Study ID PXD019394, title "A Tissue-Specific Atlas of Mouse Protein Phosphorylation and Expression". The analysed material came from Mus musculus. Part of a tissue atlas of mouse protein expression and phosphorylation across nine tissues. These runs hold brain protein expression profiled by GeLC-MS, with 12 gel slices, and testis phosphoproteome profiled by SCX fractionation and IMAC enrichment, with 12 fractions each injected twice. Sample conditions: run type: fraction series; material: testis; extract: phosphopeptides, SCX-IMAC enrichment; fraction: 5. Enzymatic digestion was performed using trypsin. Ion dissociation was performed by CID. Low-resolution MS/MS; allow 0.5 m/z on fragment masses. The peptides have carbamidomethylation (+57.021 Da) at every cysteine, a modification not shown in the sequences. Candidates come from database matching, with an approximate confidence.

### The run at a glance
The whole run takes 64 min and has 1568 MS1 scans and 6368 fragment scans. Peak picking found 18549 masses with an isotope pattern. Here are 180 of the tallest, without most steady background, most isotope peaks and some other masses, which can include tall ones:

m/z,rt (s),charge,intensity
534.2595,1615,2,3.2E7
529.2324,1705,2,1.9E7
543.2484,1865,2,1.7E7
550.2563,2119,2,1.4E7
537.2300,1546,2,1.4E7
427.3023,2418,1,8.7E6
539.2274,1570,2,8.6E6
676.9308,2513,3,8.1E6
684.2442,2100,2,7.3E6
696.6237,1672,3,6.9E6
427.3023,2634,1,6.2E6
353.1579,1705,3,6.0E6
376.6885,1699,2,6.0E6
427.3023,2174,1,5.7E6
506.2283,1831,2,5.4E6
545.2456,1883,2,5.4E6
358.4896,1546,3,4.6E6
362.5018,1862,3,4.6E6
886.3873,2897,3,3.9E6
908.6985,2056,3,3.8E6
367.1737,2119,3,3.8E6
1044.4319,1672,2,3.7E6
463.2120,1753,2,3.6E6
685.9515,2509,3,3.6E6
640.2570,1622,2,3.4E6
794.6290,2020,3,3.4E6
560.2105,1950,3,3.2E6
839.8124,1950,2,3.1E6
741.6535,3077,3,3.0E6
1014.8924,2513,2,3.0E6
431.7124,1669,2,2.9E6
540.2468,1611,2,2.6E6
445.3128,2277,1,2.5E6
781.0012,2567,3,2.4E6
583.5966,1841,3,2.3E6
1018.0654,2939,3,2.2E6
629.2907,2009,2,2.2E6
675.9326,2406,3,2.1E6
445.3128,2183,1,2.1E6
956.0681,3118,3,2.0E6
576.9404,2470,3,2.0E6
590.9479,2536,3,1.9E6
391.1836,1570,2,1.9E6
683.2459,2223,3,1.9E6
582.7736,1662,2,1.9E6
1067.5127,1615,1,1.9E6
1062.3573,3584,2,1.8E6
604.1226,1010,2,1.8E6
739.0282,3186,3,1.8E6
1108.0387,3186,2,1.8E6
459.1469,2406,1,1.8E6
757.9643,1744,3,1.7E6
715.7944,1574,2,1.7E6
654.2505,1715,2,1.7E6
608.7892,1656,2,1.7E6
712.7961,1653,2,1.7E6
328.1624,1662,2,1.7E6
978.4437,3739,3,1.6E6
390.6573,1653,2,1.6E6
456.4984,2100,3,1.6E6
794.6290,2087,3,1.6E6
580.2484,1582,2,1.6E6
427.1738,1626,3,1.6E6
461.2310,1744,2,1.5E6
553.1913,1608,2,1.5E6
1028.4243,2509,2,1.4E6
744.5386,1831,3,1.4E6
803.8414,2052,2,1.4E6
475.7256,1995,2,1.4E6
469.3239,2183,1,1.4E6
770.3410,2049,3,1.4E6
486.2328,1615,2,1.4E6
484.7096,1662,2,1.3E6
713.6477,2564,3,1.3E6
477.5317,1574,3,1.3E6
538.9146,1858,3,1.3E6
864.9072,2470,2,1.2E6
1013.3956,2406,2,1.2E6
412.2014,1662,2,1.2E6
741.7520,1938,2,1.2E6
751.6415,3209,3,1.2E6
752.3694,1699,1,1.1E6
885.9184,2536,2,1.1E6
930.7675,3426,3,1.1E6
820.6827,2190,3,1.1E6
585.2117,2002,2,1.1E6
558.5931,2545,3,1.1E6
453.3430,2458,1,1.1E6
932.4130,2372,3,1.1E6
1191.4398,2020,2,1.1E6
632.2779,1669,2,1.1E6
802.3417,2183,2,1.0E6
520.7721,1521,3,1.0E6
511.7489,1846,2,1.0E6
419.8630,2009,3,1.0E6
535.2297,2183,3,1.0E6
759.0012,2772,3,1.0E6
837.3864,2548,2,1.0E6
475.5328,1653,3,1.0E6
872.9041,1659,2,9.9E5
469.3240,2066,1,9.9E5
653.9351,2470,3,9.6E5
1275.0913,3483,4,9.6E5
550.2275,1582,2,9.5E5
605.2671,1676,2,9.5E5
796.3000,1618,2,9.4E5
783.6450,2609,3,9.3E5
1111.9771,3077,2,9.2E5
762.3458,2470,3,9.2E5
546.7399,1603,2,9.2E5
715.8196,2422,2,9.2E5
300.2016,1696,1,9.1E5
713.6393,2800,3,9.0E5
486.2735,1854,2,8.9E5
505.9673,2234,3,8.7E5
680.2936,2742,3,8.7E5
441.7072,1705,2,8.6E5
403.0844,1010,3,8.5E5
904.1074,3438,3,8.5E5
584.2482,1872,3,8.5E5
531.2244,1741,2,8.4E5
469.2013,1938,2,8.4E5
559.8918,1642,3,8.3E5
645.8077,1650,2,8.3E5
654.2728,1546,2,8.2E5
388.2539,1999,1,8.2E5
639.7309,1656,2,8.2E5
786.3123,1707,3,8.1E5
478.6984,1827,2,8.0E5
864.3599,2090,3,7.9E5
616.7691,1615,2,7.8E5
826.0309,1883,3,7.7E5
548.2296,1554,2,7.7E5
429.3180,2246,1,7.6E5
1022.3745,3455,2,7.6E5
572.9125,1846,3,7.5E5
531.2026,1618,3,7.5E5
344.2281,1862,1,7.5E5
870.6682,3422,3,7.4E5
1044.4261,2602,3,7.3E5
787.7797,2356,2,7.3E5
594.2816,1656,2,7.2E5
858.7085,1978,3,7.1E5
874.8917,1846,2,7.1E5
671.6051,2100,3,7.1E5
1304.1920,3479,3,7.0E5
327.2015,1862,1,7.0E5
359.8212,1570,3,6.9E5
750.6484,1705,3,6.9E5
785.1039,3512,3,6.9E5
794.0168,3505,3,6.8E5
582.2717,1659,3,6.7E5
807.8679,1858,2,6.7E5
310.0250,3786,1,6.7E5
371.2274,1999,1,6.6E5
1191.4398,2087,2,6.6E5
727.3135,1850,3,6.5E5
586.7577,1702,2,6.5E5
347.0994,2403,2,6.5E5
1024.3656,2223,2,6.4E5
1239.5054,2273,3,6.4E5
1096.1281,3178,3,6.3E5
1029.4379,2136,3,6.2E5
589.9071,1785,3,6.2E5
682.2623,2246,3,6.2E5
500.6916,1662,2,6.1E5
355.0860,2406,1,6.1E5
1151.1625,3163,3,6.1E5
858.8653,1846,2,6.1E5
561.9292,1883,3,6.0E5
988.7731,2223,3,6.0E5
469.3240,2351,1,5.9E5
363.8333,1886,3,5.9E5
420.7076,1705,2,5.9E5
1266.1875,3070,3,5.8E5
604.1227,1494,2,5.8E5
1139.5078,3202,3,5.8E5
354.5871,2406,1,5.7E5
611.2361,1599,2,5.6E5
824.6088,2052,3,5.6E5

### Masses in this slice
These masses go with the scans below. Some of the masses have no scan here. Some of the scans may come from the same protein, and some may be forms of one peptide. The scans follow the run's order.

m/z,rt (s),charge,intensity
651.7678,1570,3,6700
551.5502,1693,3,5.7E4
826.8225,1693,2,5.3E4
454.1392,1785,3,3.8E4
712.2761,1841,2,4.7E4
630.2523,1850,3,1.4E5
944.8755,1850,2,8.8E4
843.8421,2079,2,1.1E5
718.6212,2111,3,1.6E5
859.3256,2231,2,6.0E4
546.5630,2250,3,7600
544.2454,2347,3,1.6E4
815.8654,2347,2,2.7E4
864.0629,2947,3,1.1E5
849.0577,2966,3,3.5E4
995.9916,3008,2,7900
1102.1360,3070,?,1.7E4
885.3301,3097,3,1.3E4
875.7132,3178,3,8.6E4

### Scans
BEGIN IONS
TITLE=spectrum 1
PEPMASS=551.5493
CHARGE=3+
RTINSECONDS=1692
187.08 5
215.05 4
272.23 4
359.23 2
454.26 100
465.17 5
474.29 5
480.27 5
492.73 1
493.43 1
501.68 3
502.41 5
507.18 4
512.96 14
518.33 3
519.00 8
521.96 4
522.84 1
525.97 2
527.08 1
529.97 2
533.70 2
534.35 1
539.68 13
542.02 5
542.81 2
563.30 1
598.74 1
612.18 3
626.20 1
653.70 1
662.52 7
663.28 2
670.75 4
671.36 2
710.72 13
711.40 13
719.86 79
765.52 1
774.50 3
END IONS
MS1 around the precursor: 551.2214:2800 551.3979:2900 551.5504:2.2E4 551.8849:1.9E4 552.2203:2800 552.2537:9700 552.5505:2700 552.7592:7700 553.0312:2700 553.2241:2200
Matched peaks: 465.17 y7^2+ | 521.96 y8^2+ +I | 612.18 y9^2+ +T(ph) | 719.86 y11^2+ +NT | 215.05 b2 +DV | 671.36 y6-H3PO4 | 512.96 y8-H2O^2+ | 670.75 y11-H3PO4^2+ | 710.72 y11-H2O^2+ | 187.08 a2 | 519.00 precursor-H3PO4^3+
Peptide matches:
#1 DVNTT(ph)ICDKS(ph)PSR 0.90
#2 DVNT(ph)TICDKS(ph)PSR 0.05
Source protein: Synaptonemal complex protein 2 (Sycp2, Q9CUU3)

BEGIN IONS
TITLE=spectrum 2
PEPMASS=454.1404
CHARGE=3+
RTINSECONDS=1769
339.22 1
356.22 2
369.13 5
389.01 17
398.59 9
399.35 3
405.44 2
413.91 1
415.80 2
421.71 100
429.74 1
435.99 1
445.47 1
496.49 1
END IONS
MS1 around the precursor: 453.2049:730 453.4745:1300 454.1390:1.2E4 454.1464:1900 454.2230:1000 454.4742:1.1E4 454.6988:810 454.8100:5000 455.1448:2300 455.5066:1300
Matched peaks: no ion series assigned
Peptide matches: unknown

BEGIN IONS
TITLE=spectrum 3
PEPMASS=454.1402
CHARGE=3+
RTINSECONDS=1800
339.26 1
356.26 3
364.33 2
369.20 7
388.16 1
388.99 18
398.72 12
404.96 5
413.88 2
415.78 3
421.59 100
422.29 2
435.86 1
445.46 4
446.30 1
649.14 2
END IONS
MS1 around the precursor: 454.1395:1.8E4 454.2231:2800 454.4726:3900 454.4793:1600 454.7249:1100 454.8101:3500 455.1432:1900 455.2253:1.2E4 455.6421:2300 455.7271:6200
Matched peaks: 369.20 y3 +PPR | 356.26 y7-H3PO4^2+ | 421.59 precursor-H3PO4^3+
Peptide matches:
#1 S(ph)GS(ph)CSSVS(ph)PPR 0.10
#2 S(ph)GSCSS(ph)VS(ph)PPR 0.05
#3 SGS(ph)CSS(ph)VS(ph)PPR 0.05
#4 S(ph)GSCS(ph)SVS(ph)PPR 0.05
#5 something unlisted 0.75
Source protein: Msx2-interacting protein (Spen, Q62504), if the peptide is right

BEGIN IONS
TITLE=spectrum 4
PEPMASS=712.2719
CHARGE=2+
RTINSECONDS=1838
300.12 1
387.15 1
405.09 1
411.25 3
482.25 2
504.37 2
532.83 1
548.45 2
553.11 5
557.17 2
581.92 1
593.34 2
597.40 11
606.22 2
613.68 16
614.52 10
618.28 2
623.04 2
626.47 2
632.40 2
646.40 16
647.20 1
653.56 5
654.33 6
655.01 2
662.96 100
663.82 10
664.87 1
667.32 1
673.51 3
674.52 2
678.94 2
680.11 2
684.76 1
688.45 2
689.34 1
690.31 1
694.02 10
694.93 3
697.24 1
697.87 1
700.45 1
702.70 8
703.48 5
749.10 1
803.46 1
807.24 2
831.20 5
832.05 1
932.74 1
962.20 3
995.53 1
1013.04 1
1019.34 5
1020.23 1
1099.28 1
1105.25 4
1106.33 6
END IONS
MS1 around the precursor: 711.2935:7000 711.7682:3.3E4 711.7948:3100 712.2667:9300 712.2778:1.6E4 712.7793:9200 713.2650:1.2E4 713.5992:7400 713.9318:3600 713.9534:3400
Matched peaks: 411.25 y3 +S(ph)PK | 553.11 y5 +AA | 831.20 y7 +DY | 962.20 y8 +M | 1019.34 y9 +G | 1106.33 y10 +S | 662.96 precursor-H3PO4^2+ | 832.05 y7 iso1 | 1020.23 y9 iso1
Peptide matches:
#1 TSESGMDYAAS(ph)PK 0.90
Source protein: Synaptonemal complex protein 2 (Sycp2, Q9CUU3)

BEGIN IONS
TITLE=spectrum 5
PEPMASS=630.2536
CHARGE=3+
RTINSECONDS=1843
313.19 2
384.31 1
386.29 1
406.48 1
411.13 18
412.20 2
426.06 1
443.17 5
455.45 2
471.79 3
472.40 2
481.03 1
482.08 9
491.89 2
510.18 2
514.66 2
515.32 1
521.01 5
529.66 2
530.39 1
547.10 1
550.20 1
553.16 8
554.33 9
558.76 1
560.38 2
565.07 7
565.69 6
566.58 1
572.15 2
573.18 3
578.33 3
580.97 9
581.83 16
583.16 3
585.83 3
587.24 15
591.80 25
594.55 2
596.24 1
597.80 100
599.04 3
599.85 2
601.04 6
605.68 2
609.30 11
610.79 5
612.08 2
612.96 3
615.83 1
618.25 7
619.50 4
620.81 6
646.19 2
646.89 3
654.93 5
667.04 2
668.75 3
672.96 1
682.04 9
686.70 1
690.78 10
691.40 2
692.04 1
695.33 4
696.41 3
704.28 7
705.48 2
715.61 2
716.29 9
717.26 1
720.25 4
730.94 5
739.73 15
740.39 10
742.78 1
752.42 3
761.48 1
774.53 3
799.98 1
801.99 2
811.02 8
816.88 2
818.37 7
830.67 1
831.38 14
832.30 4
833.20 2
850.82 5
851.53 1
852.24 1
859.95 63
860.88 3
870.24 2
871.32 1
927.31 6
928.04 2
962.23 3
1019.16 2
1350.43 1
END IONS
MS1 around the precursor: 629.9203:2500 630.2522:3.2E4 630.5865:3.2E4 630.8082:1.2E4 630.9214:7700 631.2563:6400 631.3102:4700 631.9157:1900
Matched peaks: 411.13 y3 +S(ph)PK | 482.08 y4 +A | 553.16 y5 +A | 716.29 y6 +Y | 831.38 y7 +D | 962.23 y8 +M | 510.18 y9^2+ +G | 752.42 y13^2+ | 859.95 y15^2+ +SK | 927.31 b9 | 529.66 b10^2+ +M | 587.24 b11^2+ +D | 668.75 b12^2+ +Y | 704.28 b13^2+ +A | 739.73 b14^2+ +A | 313.19 y3-H3PO4 | 609.30 y11-H2O^2+ | 612.96 y12-H3PO4^2+ | 811.02 y15-H3PO4^2+ | 850.82 y15-H2O^2+ | 690.78 b14-H3PO4^2+ | 774.53 b15-H3PO4^2+ | 597.80 precursor-H3PO4^3+ | 412.20 y3 iso1 | 717.26 y6 iso1 | 832.30 y7 iso1
Peptide matches:
#1 AVSKT(ph)SESGMDYAAS(ph)PK 0.30
#2 AVSKTS(ph)ESGMDYAAS(ph)PK 0.30
#3 AVSKTSES(ph)GMDYAAS(ph)PK 0.25
#4 AVS(ph)KTSESGMDYAAS(ph)PK 0.10
Source protein: Synaptonemal complex protein 2 (Sycp2, Q9CUU3)

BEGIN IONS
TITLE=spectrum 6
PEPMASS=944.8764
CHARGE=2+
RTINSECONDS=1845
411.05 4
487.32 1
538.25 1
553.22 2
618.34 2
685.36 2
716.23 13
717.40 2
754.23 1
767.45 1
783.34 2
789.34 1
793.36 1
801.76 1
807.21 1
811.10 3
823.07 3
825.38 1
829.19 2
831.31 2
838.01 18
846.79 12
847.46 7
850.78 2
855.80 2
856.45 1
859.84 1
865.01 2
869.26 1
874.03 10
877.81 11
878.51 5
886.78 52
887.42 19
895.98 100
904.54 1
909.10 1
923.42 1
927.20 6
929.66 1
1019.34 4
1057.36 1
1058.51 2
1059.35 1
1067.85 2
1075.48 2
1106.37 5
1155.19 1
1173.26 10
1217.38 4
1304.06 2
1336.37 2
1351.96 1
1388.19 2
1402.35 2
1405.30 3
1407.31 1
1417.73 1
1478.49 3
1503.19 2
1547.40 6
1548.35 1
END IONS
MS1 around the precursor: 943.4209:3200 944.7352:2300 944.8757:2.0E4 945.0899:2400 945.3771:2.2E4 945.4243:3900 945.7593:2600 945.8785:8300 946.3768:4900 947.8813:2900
Relative to scan 4, this peptide measures about 465.21 Da heavier. Shared peaks include scan 4's y3, y5, y7, y9 and y10.
Matched peaks: 411.05 y3 +S(ph)PK | 553.22 y5 +AA | 716.23 y6 +Y | 831.31 y7 +D | 1019.34 y9 +GM | 1106.37 y10 +S | 1402.35 y12 +S(ph)E | 783.34 b7 | 927.20 b9 +SG | 1173.26 b11 +MD | 1478.49 b14 +YAA | 1217.38 y11-H2O | 1405.30 y13-H3PO4 | 850.78 y15-H2O^2+ | 685.36 b7-H3PO4 | 829.19 b9-H3PO4 | 1075.48 b11-H3PO4 | 1547.40 b15-H3PO4 | 895.98 precursor-H3PO4^2+ | 717.40 y6 iso1 | 1548.35 b15-H3PO4 iso1
Peptide matches:
#1 AVSKTS(ph)ESGMDYAAS(ph)PK 0.85
#2 AVSKTSES(ph)GMDYAAS(ph)PK 0.10
Source protein: Synaptonemal complex protein 2 (Sycp2, Q9CUU3)

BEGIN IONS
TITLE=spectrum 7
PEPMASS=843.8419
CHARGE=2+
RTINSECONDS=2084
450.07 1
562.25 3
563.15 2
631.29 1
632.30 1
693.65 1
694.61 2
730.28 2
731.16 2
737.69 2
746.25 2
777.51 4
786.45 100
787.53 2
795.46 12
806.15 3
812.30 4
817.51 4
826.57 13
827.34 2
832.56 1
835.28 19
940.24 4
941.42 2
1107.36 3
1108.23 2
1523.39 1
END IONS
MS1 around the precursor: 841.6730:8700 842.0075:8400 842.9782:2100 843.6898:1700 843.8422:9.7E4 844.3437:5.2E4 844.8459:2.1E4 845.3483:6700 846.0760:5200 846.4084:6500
Matched peaks: 450.07 y4 | 632.30 y6-H3PO4 | 562.25 b6-H2O | 746.25 b8-H3PO4 | 1523.39 b14-NH3
Peptide matches:
#1 EGNHAAS(ph)PLS(ph)LSSEK 0.40
#2 EGNHAAS(ph)PLSLSS(ph)EK 0.30
#3 EGNHAAS(ph)PLSLS(ph)SEK 0.25
Source protein: Synaptonemal complex protein 2 (Sycp2, Q9CUU3)

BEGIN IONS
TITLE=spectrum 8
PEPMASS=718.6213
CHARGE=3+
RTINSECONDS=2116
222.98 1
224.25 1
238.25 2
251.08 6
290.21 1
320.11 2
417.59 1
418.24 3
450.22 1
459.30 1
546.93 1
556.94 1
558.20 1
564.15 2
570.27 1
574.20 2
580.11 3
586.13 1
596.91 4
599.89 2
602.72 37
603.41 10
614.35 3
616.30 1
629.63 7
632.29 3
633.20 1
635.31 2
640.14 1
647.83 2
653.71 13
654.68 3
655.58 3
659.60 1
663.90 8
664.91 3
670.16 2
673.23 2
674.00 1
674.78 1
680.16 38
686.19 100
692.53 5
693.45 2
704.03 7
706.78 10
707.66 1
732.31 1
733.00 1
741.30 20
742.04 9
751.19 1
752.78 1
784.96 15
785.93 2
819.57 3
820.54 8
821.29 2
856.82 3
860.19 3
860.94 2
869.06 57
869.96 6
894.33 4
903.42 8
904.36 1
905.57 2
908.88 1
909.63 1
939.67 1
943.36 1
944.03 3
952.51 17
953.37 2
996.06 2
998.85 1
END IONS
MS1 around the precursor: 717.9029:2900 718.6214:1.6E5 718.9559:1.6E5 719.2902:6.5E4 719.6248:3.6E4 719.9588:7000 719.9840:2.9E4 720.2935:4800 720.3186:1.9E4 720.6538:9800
Matched peaks: 819.57 y6 | 741.30 y12^2+ | 784.96 y13^2+ +S | 869.06 y15^2+ +PA | 952.51 y16^2+ +S(ph) | 251.08 b2 +SY | 418.24 b3 +S(ph) | 663.90 y11-H3PO4^2+ | 692.53 y12-H3PO4^2+ | 903.42 y16-H3PO4^2+ | 602.72 y16-H3PO4^3+ | 320.11 b3-H3PO4 | 632.29 b7-H3PO4 | 686.19 precursor-H3PO4^3+
Peptide matches:
#1 SYS(ph)PASGPPFS(ph)PRHT(ph)PTK 0.65
#2 SYS(ph)PASGPPFSPRHT(ph)PT(ph)K 0.20
#3 SYS(ph)PASGPPFS(ph)PRHTPT(ph)K 0.10
Source protein: Synaptonemal complex protein 2 (Sycp2, Q9CUU3)

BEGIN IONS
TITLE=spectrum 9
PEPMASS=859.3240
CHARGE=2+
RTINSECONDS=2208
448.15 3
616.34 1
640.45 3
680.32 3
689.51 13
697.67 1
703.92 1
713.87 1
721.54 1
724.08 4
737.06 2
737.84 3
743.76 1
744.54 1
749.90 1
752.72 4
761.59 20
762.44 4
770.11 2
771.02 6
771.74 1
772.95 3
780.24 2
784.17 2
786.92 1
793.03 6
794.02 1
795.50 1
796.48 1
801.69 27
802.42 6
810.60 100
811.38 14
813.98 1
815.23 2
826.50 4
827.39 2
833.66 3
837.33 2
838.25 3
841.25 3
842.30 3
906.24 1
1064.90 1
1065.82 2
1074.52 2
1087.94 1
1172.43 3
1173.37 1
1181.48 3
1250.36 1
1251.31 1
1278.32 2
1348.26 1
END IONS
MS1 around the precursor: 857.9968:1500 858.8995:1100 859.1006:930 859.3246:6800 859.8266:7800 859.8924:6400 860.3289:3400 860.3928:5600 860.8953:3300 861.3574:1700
Matched peaks: no ion series assigned
Peptide matches: no confident match

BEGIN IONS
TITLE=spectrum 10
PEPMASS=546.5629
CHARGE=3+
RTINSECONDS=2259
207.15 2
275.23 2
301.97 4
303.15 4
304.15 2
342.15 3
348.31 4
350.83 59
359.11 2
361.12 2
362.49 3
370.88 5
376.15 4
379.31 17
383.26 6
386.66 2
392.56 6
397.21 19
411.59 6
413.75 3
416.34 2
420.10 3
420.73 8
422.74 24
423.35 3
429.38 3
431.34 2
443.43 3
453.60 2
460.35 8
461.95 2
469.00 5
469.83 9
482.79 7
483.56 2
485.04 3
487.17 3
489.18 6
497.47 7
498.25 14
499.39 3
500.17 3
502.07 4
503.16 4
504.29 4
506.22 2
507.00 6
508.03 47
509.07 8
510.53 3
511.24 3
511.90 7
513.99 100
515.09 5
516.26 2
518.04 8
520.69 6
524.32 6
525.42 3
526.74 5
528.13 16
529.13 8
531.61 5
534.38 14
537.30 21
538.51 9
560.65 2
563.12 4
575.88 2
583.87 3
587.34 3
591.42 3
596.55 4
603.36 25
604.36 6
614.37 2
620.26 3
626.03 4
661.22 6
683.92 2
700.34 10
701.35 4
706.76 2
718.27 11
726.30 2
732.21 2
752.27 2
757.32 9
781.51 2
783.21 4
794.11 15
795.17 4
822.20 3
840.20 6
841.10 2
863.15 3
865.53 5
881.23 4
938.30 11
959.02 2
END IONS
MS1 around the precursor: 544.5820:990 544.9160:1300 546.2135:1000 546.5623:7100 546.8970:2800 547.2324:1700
Matched peaks: 359.11 y3 +SPR | 506.22 y4 +F | 603.36 y5 +P | 700.34 y6 +P | 350.83 y6^2+ | 757.32 y7 +G | 379.31 y7^2+ | 422.74 y8^2+ +S | 794.11 b6 | 881.23 b7 +S | 938.30 b8 +G | 469.83 b8^2+ | 361.12 b3-H3PO4 | 528.13 b4-H3PO4 | 420.73 b8-H3PO4^2+ | 591.42 b11-H3PO4^2+ | 498.25 y10-NH3^2+ or y10-H2O^2+ | 513.99 precursor-H3PO4^3+ | 604.36 y5 iso1 | 701.35 y6 iso1 | 795.17 b6 iso1
Peptide matches:
#1 KS(ph)YS(ph)PASGPPFSPR 0.95
Source protein: Synaptonemal complex protein 2 (Sycp2, Q9CUU3)

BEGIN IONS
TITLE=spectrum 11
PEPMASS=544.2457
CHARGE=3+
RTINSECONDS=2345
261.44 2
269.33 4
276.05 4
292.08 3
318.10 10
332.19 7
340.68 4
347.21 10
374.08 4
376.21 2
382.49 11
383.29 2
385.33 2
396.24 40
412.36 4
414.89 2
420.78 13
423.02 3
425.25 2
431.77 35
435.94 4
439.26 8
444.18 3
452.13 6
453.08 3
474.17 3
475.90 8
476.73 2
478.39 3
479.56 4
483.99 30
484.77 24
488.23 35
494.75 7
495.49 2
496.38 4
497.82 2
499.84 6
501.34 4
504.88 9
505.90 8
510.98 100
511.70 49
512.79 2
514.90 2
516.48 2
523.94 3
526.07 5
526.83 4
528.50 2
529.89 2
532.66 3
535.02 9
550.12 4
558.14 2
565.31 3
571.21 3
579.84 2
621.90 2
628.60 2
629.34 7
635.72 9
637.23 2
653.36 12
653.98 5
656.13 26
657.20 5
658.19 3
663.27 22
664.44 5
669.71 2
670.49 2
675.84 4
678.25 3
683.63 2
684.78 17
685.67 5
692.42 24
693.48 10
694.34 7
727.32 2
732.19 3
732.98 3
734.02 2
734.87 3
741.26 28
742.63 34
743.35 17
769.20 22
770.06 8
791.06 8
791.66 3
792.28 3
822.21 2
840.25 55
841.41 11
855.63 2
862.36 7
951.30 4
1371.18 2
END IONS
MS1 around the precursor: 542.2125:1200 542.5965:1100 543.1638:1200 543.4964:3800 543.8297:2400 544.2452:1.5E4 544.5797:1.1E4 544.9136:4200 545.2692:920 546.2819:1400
Matched peaks: 276.05 y2 +EK | 656.13 y5 +NS(ph)V | 769.20 y6 +I | 840.25 y7 +A | 420.78 y7^2+ | 550.12 b4 | 663.27 b5 +L | 791.06 b6 +Q | 396.24 b6^2+ | 862.36 b7 +A | 431.77 b7^2+ | 488.23 b8^2+ +I | 678.25 b11^2+ +NS(ph)V | 742.63 b12^2+ +E | 444.18 y4-H3PO4 | 558.14 y5-H3PO4 | 452.13 b4-H3PO4 | 565.31 b5-H3PO4 | 347.21 b6-H3PO4^2+ | 382.49 b7-H3PO4^2+ | 439.26 b8-H3PO4^2+ | 496.38 b9-H3PO4^2+ | 579.84 b10-H3PO4^2+ | 511.70 precursor-H3PO4^3+ | 657.20 y5 iso1 | 664.44 b5 iso1 | 770.06 y6 iso1 | 841.41 y7 iso1
Peptide matches:
#1 S(ph)REPLQAINS(ph)VEK 0.99
Source protein: Synaptonemal complex protein 2 (Sycp2, Q9CUU3)

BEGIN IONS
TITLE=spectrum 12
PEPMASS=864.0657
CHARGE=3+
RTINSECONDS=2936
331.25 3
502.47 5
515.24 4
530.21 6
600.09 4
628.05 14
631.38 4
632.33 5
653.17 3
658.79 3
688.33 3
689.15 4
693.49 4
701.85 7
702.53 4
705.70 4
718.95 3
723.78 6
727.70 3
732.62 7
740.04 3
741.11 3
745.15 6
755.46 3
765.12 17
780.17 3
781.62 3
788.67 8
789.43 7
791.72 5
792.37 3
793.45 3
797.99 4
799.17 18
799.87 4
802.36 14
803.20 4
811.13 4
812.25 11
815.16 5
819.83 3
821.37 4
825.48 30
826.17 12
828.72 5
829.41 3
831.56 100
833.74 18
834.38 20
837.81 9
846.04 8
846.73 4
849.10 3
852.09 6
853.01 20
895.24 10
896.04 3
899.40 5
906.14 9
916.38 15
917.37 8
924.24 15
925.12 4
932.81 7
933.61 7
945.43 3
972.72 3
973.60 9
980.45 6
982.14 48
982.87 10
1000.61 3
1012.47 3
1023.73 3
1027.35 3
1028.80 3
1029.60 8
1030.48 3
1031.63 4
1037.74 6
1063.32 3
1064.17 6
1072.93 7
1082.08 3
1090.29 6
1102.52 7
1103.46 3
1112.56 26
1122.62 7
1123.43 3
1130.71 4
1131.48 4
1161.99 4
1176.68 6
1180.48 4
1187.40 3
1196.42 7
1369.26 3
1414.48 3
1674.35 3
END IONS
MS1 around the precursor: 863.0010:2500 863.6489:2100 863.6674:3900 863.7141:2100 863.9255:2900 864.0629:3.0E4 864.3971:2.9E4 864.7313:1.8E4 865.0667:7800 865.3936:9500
Matched peaks: 631.38 y6 | 745.15 y7 +N | 802.36 y8 +G | 916.38 y9 +N | 1029.60 y10 +L | 653.17 y12^2+ +EF | 701.85 y13^2+ +P | 834.38 y15^2+ +PS(ph) | 982.14 y18^2+ +PKA | 628.05 b5 | 924.24 b8 +PKA | 1414.48 b12 | 837.81 b14^2+ +FL | 895.24 b15^2+ +N | 980.45 b17^2+ +GN | 530.21 b5-H3PO4 | 826.17 b8-H3PO4 | 906.14 b8-H2O | 1090.29 b10-H3PO4 | 1187.40 b11-H3PO4 | 658.79 b12-H3PO4^2+ | 788.67 b14-H3PO4^2+ | 846.04 b15-H3PO4^2+ | 831.56 precursor-H3PO4^3+ | 803.20 y8 iso1 | 917.37 y9 iso1 | 925.12 b8 iso1 | 1030.48 y10 iso1
Peptide matches:
#1 SLS(ph)PYPKAPS(ph)PEFLNGNNSVVGR 0.85
#2 S(ph)LSPYPKAPS(ph)PEFLNGNNSVVGR 0.15
Source protein: Synaptonemal complex protein 2 (Sycp2, Q9CUU3)

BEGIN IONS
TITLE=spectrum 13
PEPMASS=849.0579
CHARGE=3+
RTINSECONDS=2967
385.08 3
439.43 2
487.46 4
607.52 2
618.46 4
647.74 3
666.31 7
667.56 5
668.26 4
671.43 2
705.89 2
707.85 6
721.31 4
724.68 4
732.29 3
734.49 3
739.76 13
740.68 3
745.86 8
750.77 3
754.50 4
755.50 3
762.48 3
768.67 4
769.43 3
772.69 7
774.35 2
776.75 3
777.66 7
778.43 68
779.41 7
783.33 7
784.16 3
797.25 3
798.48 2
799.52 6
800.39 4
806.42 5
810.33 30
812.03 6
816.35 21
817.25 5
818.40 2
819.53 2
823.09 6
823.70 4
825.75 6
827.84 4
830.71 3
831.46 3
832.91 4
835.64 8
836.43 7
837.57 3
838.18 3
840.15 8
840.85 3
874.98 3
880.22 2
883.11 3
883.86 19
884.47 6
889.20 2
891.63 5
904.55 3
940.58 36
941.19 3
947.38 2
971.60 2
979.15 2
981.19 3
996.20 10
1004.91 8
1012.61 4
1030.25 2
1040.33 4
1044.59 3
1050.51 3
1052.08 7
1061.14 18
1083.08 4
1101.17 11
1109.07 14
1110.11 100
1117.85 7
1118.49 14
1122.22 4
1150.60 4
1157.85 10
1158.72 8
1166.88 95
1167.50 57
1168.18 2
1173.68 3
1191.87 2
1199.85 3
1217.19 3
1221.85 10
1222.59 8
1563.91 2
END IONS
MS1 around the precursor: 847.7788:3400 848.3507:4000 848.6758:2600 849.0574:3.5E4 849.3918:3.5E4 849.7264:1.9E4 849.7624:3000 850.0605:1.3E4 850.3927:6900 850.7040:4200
Matched peaks: 668.26 y5 | 883.86 y15^2+ | 940.58 y16^2+ +L | 1110.11 y19^2+ +PLE | 1166.88 y20^2+ +N | 778.43 y20^3+ | 666.31 b6 | 996.20 y17-H2O^2+ | 1061.14 y19-H3PO4^2+ | 1101.17 y19-H2O^2+ | 1118.49 y20-H3PO4^2+ | 840.15 b16-H3PO4^2+ | 816.35 precursor-H3PO4^3+
Peptide matches:
#1 LVNPLELGNSS(ph)SQDEITT(ph)PSRK 0.40
#2 LVNPLELGNSSS(ph)QDEITT(ph)PSRK 0.30
#3 LVNPLELGNSS(ph)SQDEITTPS(ph)RK 0.05
#4 LVNPLELGNSSS(ph)QDEITTPS(ph)RK 0.05
#5 something unlisted 0.20
Source protein: Synaptonemal complex protein 2 (Sycp2, Q9CUU3)

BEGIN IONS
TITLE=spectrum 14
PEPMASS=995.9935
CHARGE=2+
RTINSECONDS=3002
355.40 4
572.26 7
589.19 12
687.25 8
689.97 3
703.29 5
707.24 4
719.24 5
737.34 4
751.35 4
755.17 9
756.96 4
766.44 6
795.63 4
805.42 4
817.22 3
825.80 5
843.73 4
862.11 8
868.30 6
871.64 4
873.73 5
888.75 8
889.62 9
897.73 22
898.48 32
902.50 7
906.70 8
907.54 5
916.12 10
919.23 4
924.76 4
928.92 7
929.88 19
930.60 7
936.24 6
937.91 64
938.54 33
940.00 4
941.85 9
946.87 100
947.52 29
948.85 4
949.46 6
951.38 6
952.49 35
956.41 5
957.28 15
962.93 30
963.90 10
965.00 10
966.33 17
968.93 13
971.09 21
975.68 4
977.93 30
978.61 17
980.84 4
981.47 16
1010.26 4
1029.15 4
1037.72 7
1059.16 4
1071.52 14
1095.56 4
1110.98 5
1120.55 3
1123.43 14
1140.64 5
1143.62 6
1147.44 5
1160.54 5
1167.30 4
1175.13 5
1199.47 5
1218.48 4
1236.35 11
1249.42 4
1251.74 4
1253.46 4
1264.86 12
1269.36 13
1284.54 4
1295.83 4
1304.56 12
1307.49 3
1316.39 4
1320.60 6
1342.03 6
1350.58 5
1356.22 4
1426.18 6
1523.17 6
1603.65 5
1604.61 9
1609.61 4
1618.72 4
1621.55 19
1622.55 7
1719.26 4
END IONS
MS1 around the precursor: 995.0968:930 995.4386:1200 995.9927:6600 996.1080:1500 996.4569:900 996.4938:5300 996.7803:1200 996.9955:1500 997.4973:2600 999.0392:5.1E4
Matched peaks: 755.17 y6 | 868.30 y7 +I | 981.47 y8 +L | 1304.56 y11 +PIL | 1010.26 b8 | 1123.43 b9 +L | 1236.35 b10 +I | 1350.58 b11 +N | 1609.61 y13-H2O | 589.19 b5-H3PO4 | 1218.48 b10-H2O | 1621.55 b14-H3PO4 | 946.87 precursor-H3PO4^2+ | 1622.55 b14-H3PO4 iso1
Peptide matches:
#1 YTVRS(ph)PILLINTST(ph)PR 0.30
#2 YTVRS(ph)PILLINTS(ph)TPR 0.30
#3 YTVRS(ph)PILLINT(ph)STPR 0.20
#4 something unlisted 0.20
Source protein: Synaptonemal complex protein 2 (Sycp2, Q9CUU3), if the peptide is right

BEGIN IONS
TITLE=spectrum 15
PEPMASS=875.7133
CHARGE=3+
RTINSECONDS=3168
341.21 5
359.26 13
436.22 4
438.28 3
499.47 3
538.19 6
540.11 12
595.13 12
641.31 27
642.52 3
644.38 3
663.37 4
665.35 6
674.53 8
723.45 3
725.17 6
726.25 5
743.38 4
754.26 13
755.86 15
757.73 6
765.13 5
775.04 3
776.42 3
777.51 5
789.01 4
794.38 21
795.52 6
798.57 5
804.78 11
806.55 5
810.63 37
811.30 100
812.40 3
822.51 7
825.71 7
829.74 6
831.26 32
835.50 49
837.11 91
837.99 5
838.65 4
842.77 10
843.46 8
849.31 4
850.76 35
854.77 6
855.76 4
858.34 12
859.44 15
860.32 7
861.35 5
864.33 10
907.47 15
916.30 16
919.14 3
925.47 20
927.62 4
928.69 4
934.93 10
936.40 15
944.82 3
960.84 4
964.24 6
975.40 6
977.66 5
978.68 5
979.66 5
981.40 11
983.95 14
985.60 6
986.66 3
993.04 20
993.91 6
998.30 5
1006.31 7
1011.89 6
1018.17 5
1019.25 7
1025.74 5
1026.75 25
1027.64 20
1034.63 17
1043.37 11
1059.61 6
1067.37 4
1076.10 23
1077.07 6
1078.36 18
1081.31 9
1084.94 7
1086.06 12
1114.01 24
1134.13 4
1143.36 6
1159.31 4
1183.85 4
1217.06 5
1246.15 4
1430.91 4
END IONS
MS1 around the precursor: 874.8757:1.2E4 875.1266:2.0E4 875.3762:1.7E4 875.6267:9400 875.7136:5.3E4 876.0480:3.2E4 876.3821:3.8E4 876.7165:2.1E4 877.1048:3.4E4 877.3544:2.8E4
Matched peaks: 359.26 y3 +PSR | 540.11 y4 +T(ph) | 641.31 y5 +T | 754.26 y6 +I | 998.30 y8 +DE | 831.26 y13^2+ | 916.30 y15^2+ +LG | 1086.06 y18^2+ +PLE | 341.21 b3 +KLV | 665.35 b6 +NPL | 794.38 b7 +E | 907.47 b8 +L | 936.40 b16^2+ | 993.04 b17^2+ +I | 1043.37 b18^2+ +T | 725.17 y12-H3PO4^2+ | 811.30 y14-H3PO4^2+ | 850.76 y14-H2O^2+ | 776.42 b7-H2O | 983.95 b17-H2O^2+ | 1084.94 b19-H3PO4^2+ | 795.52 b7 iso1
Peptide matches:
#1 KLVNPLELGNS(ph)S(ph)SQDEITT(ph)PSR 0.40
#2 KLVNPLELGNS(ph)SS(ph)QDEITT(ph)PSR 0.30
#3 KLVNPLELGNSS(ph)S(ph)QDEITT(ph)PSR 0.20
Source protein: Synaptonemal complex protein 2 (Sycp2, Q9CUU3)

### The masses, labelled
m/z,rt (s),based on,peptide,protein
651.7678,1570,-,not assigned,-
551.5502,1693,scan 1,DVNTT(ph)ICDKS(ph)PSR (site uncertain),Sycp2
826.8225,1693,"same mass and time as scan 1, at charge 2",DVNTT(ph)ICDKS(ph)PSR (site uncertain),Sycp2
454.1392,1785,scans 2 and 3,S(ph)GS(ph)CSSVS(ph)PPR (only a guess),"Spen, if the peptide is right"
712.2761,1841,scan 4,TSESGMDYAAS(ph)PK,Sycp2
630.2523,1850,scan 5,AVSKT(ph)SESGMDYAAS(ph)PK (site uncertain),Sycp2
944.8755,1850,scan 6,AVSKTS(ph)ESGMDYAAS(ph)PK (site uncertain),Sycp2
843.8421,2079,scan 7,EGNHAAS(ph)PLS(ph)LSSEK (site uncertain),Sycp2
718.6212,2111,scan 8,SYS(ph)PASGPPFS(ph)PRHT(ph)PTK (site uncertain),Sycp2
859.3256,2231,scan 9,not assigned,-
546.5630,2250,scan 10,KS(ph)YS(ph)PASGPPFSPR,Sycp2
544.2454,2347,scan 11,S(ph)REPLQAINS(ph)VEK,Sycp2
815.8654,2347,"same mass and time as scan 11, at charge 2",S(ph)REPLQAINS(ph)VEK,Sycp2
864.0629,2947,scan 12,SLS(ph)PYPKAPS(ph)PEFLNGNNSVVGR (site uncertain),Sycp2
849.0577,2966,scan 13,LVNPLELGNSS(ph)SQDEITT(ph)PSRK (site uncertain),Sycp2
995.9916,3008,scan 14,YTVRS(ph)PILLINTST(ph)PR (only a guess),"Sycp2, if the peptide is right"
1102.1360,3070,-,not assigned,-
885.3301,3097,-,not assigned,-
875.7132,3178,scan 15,KLVNPLELGNS(ph)S(ph)SQDEITT(ph)PSR (site uncertain),Sycp2

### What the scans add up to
- Scans 1, 4, 5, 6, 7, 8, 10, 11, 12, 13 and 15: 10 peptides of Synaptonemal complex protein 2 (Sycp2, Q9CUU3). These scans cover residues 446-468, 500-529, 732-744, 1115-1137, 1153-1171 and 1226-1240 of its 1500 residues. Scan 14 may belong here too.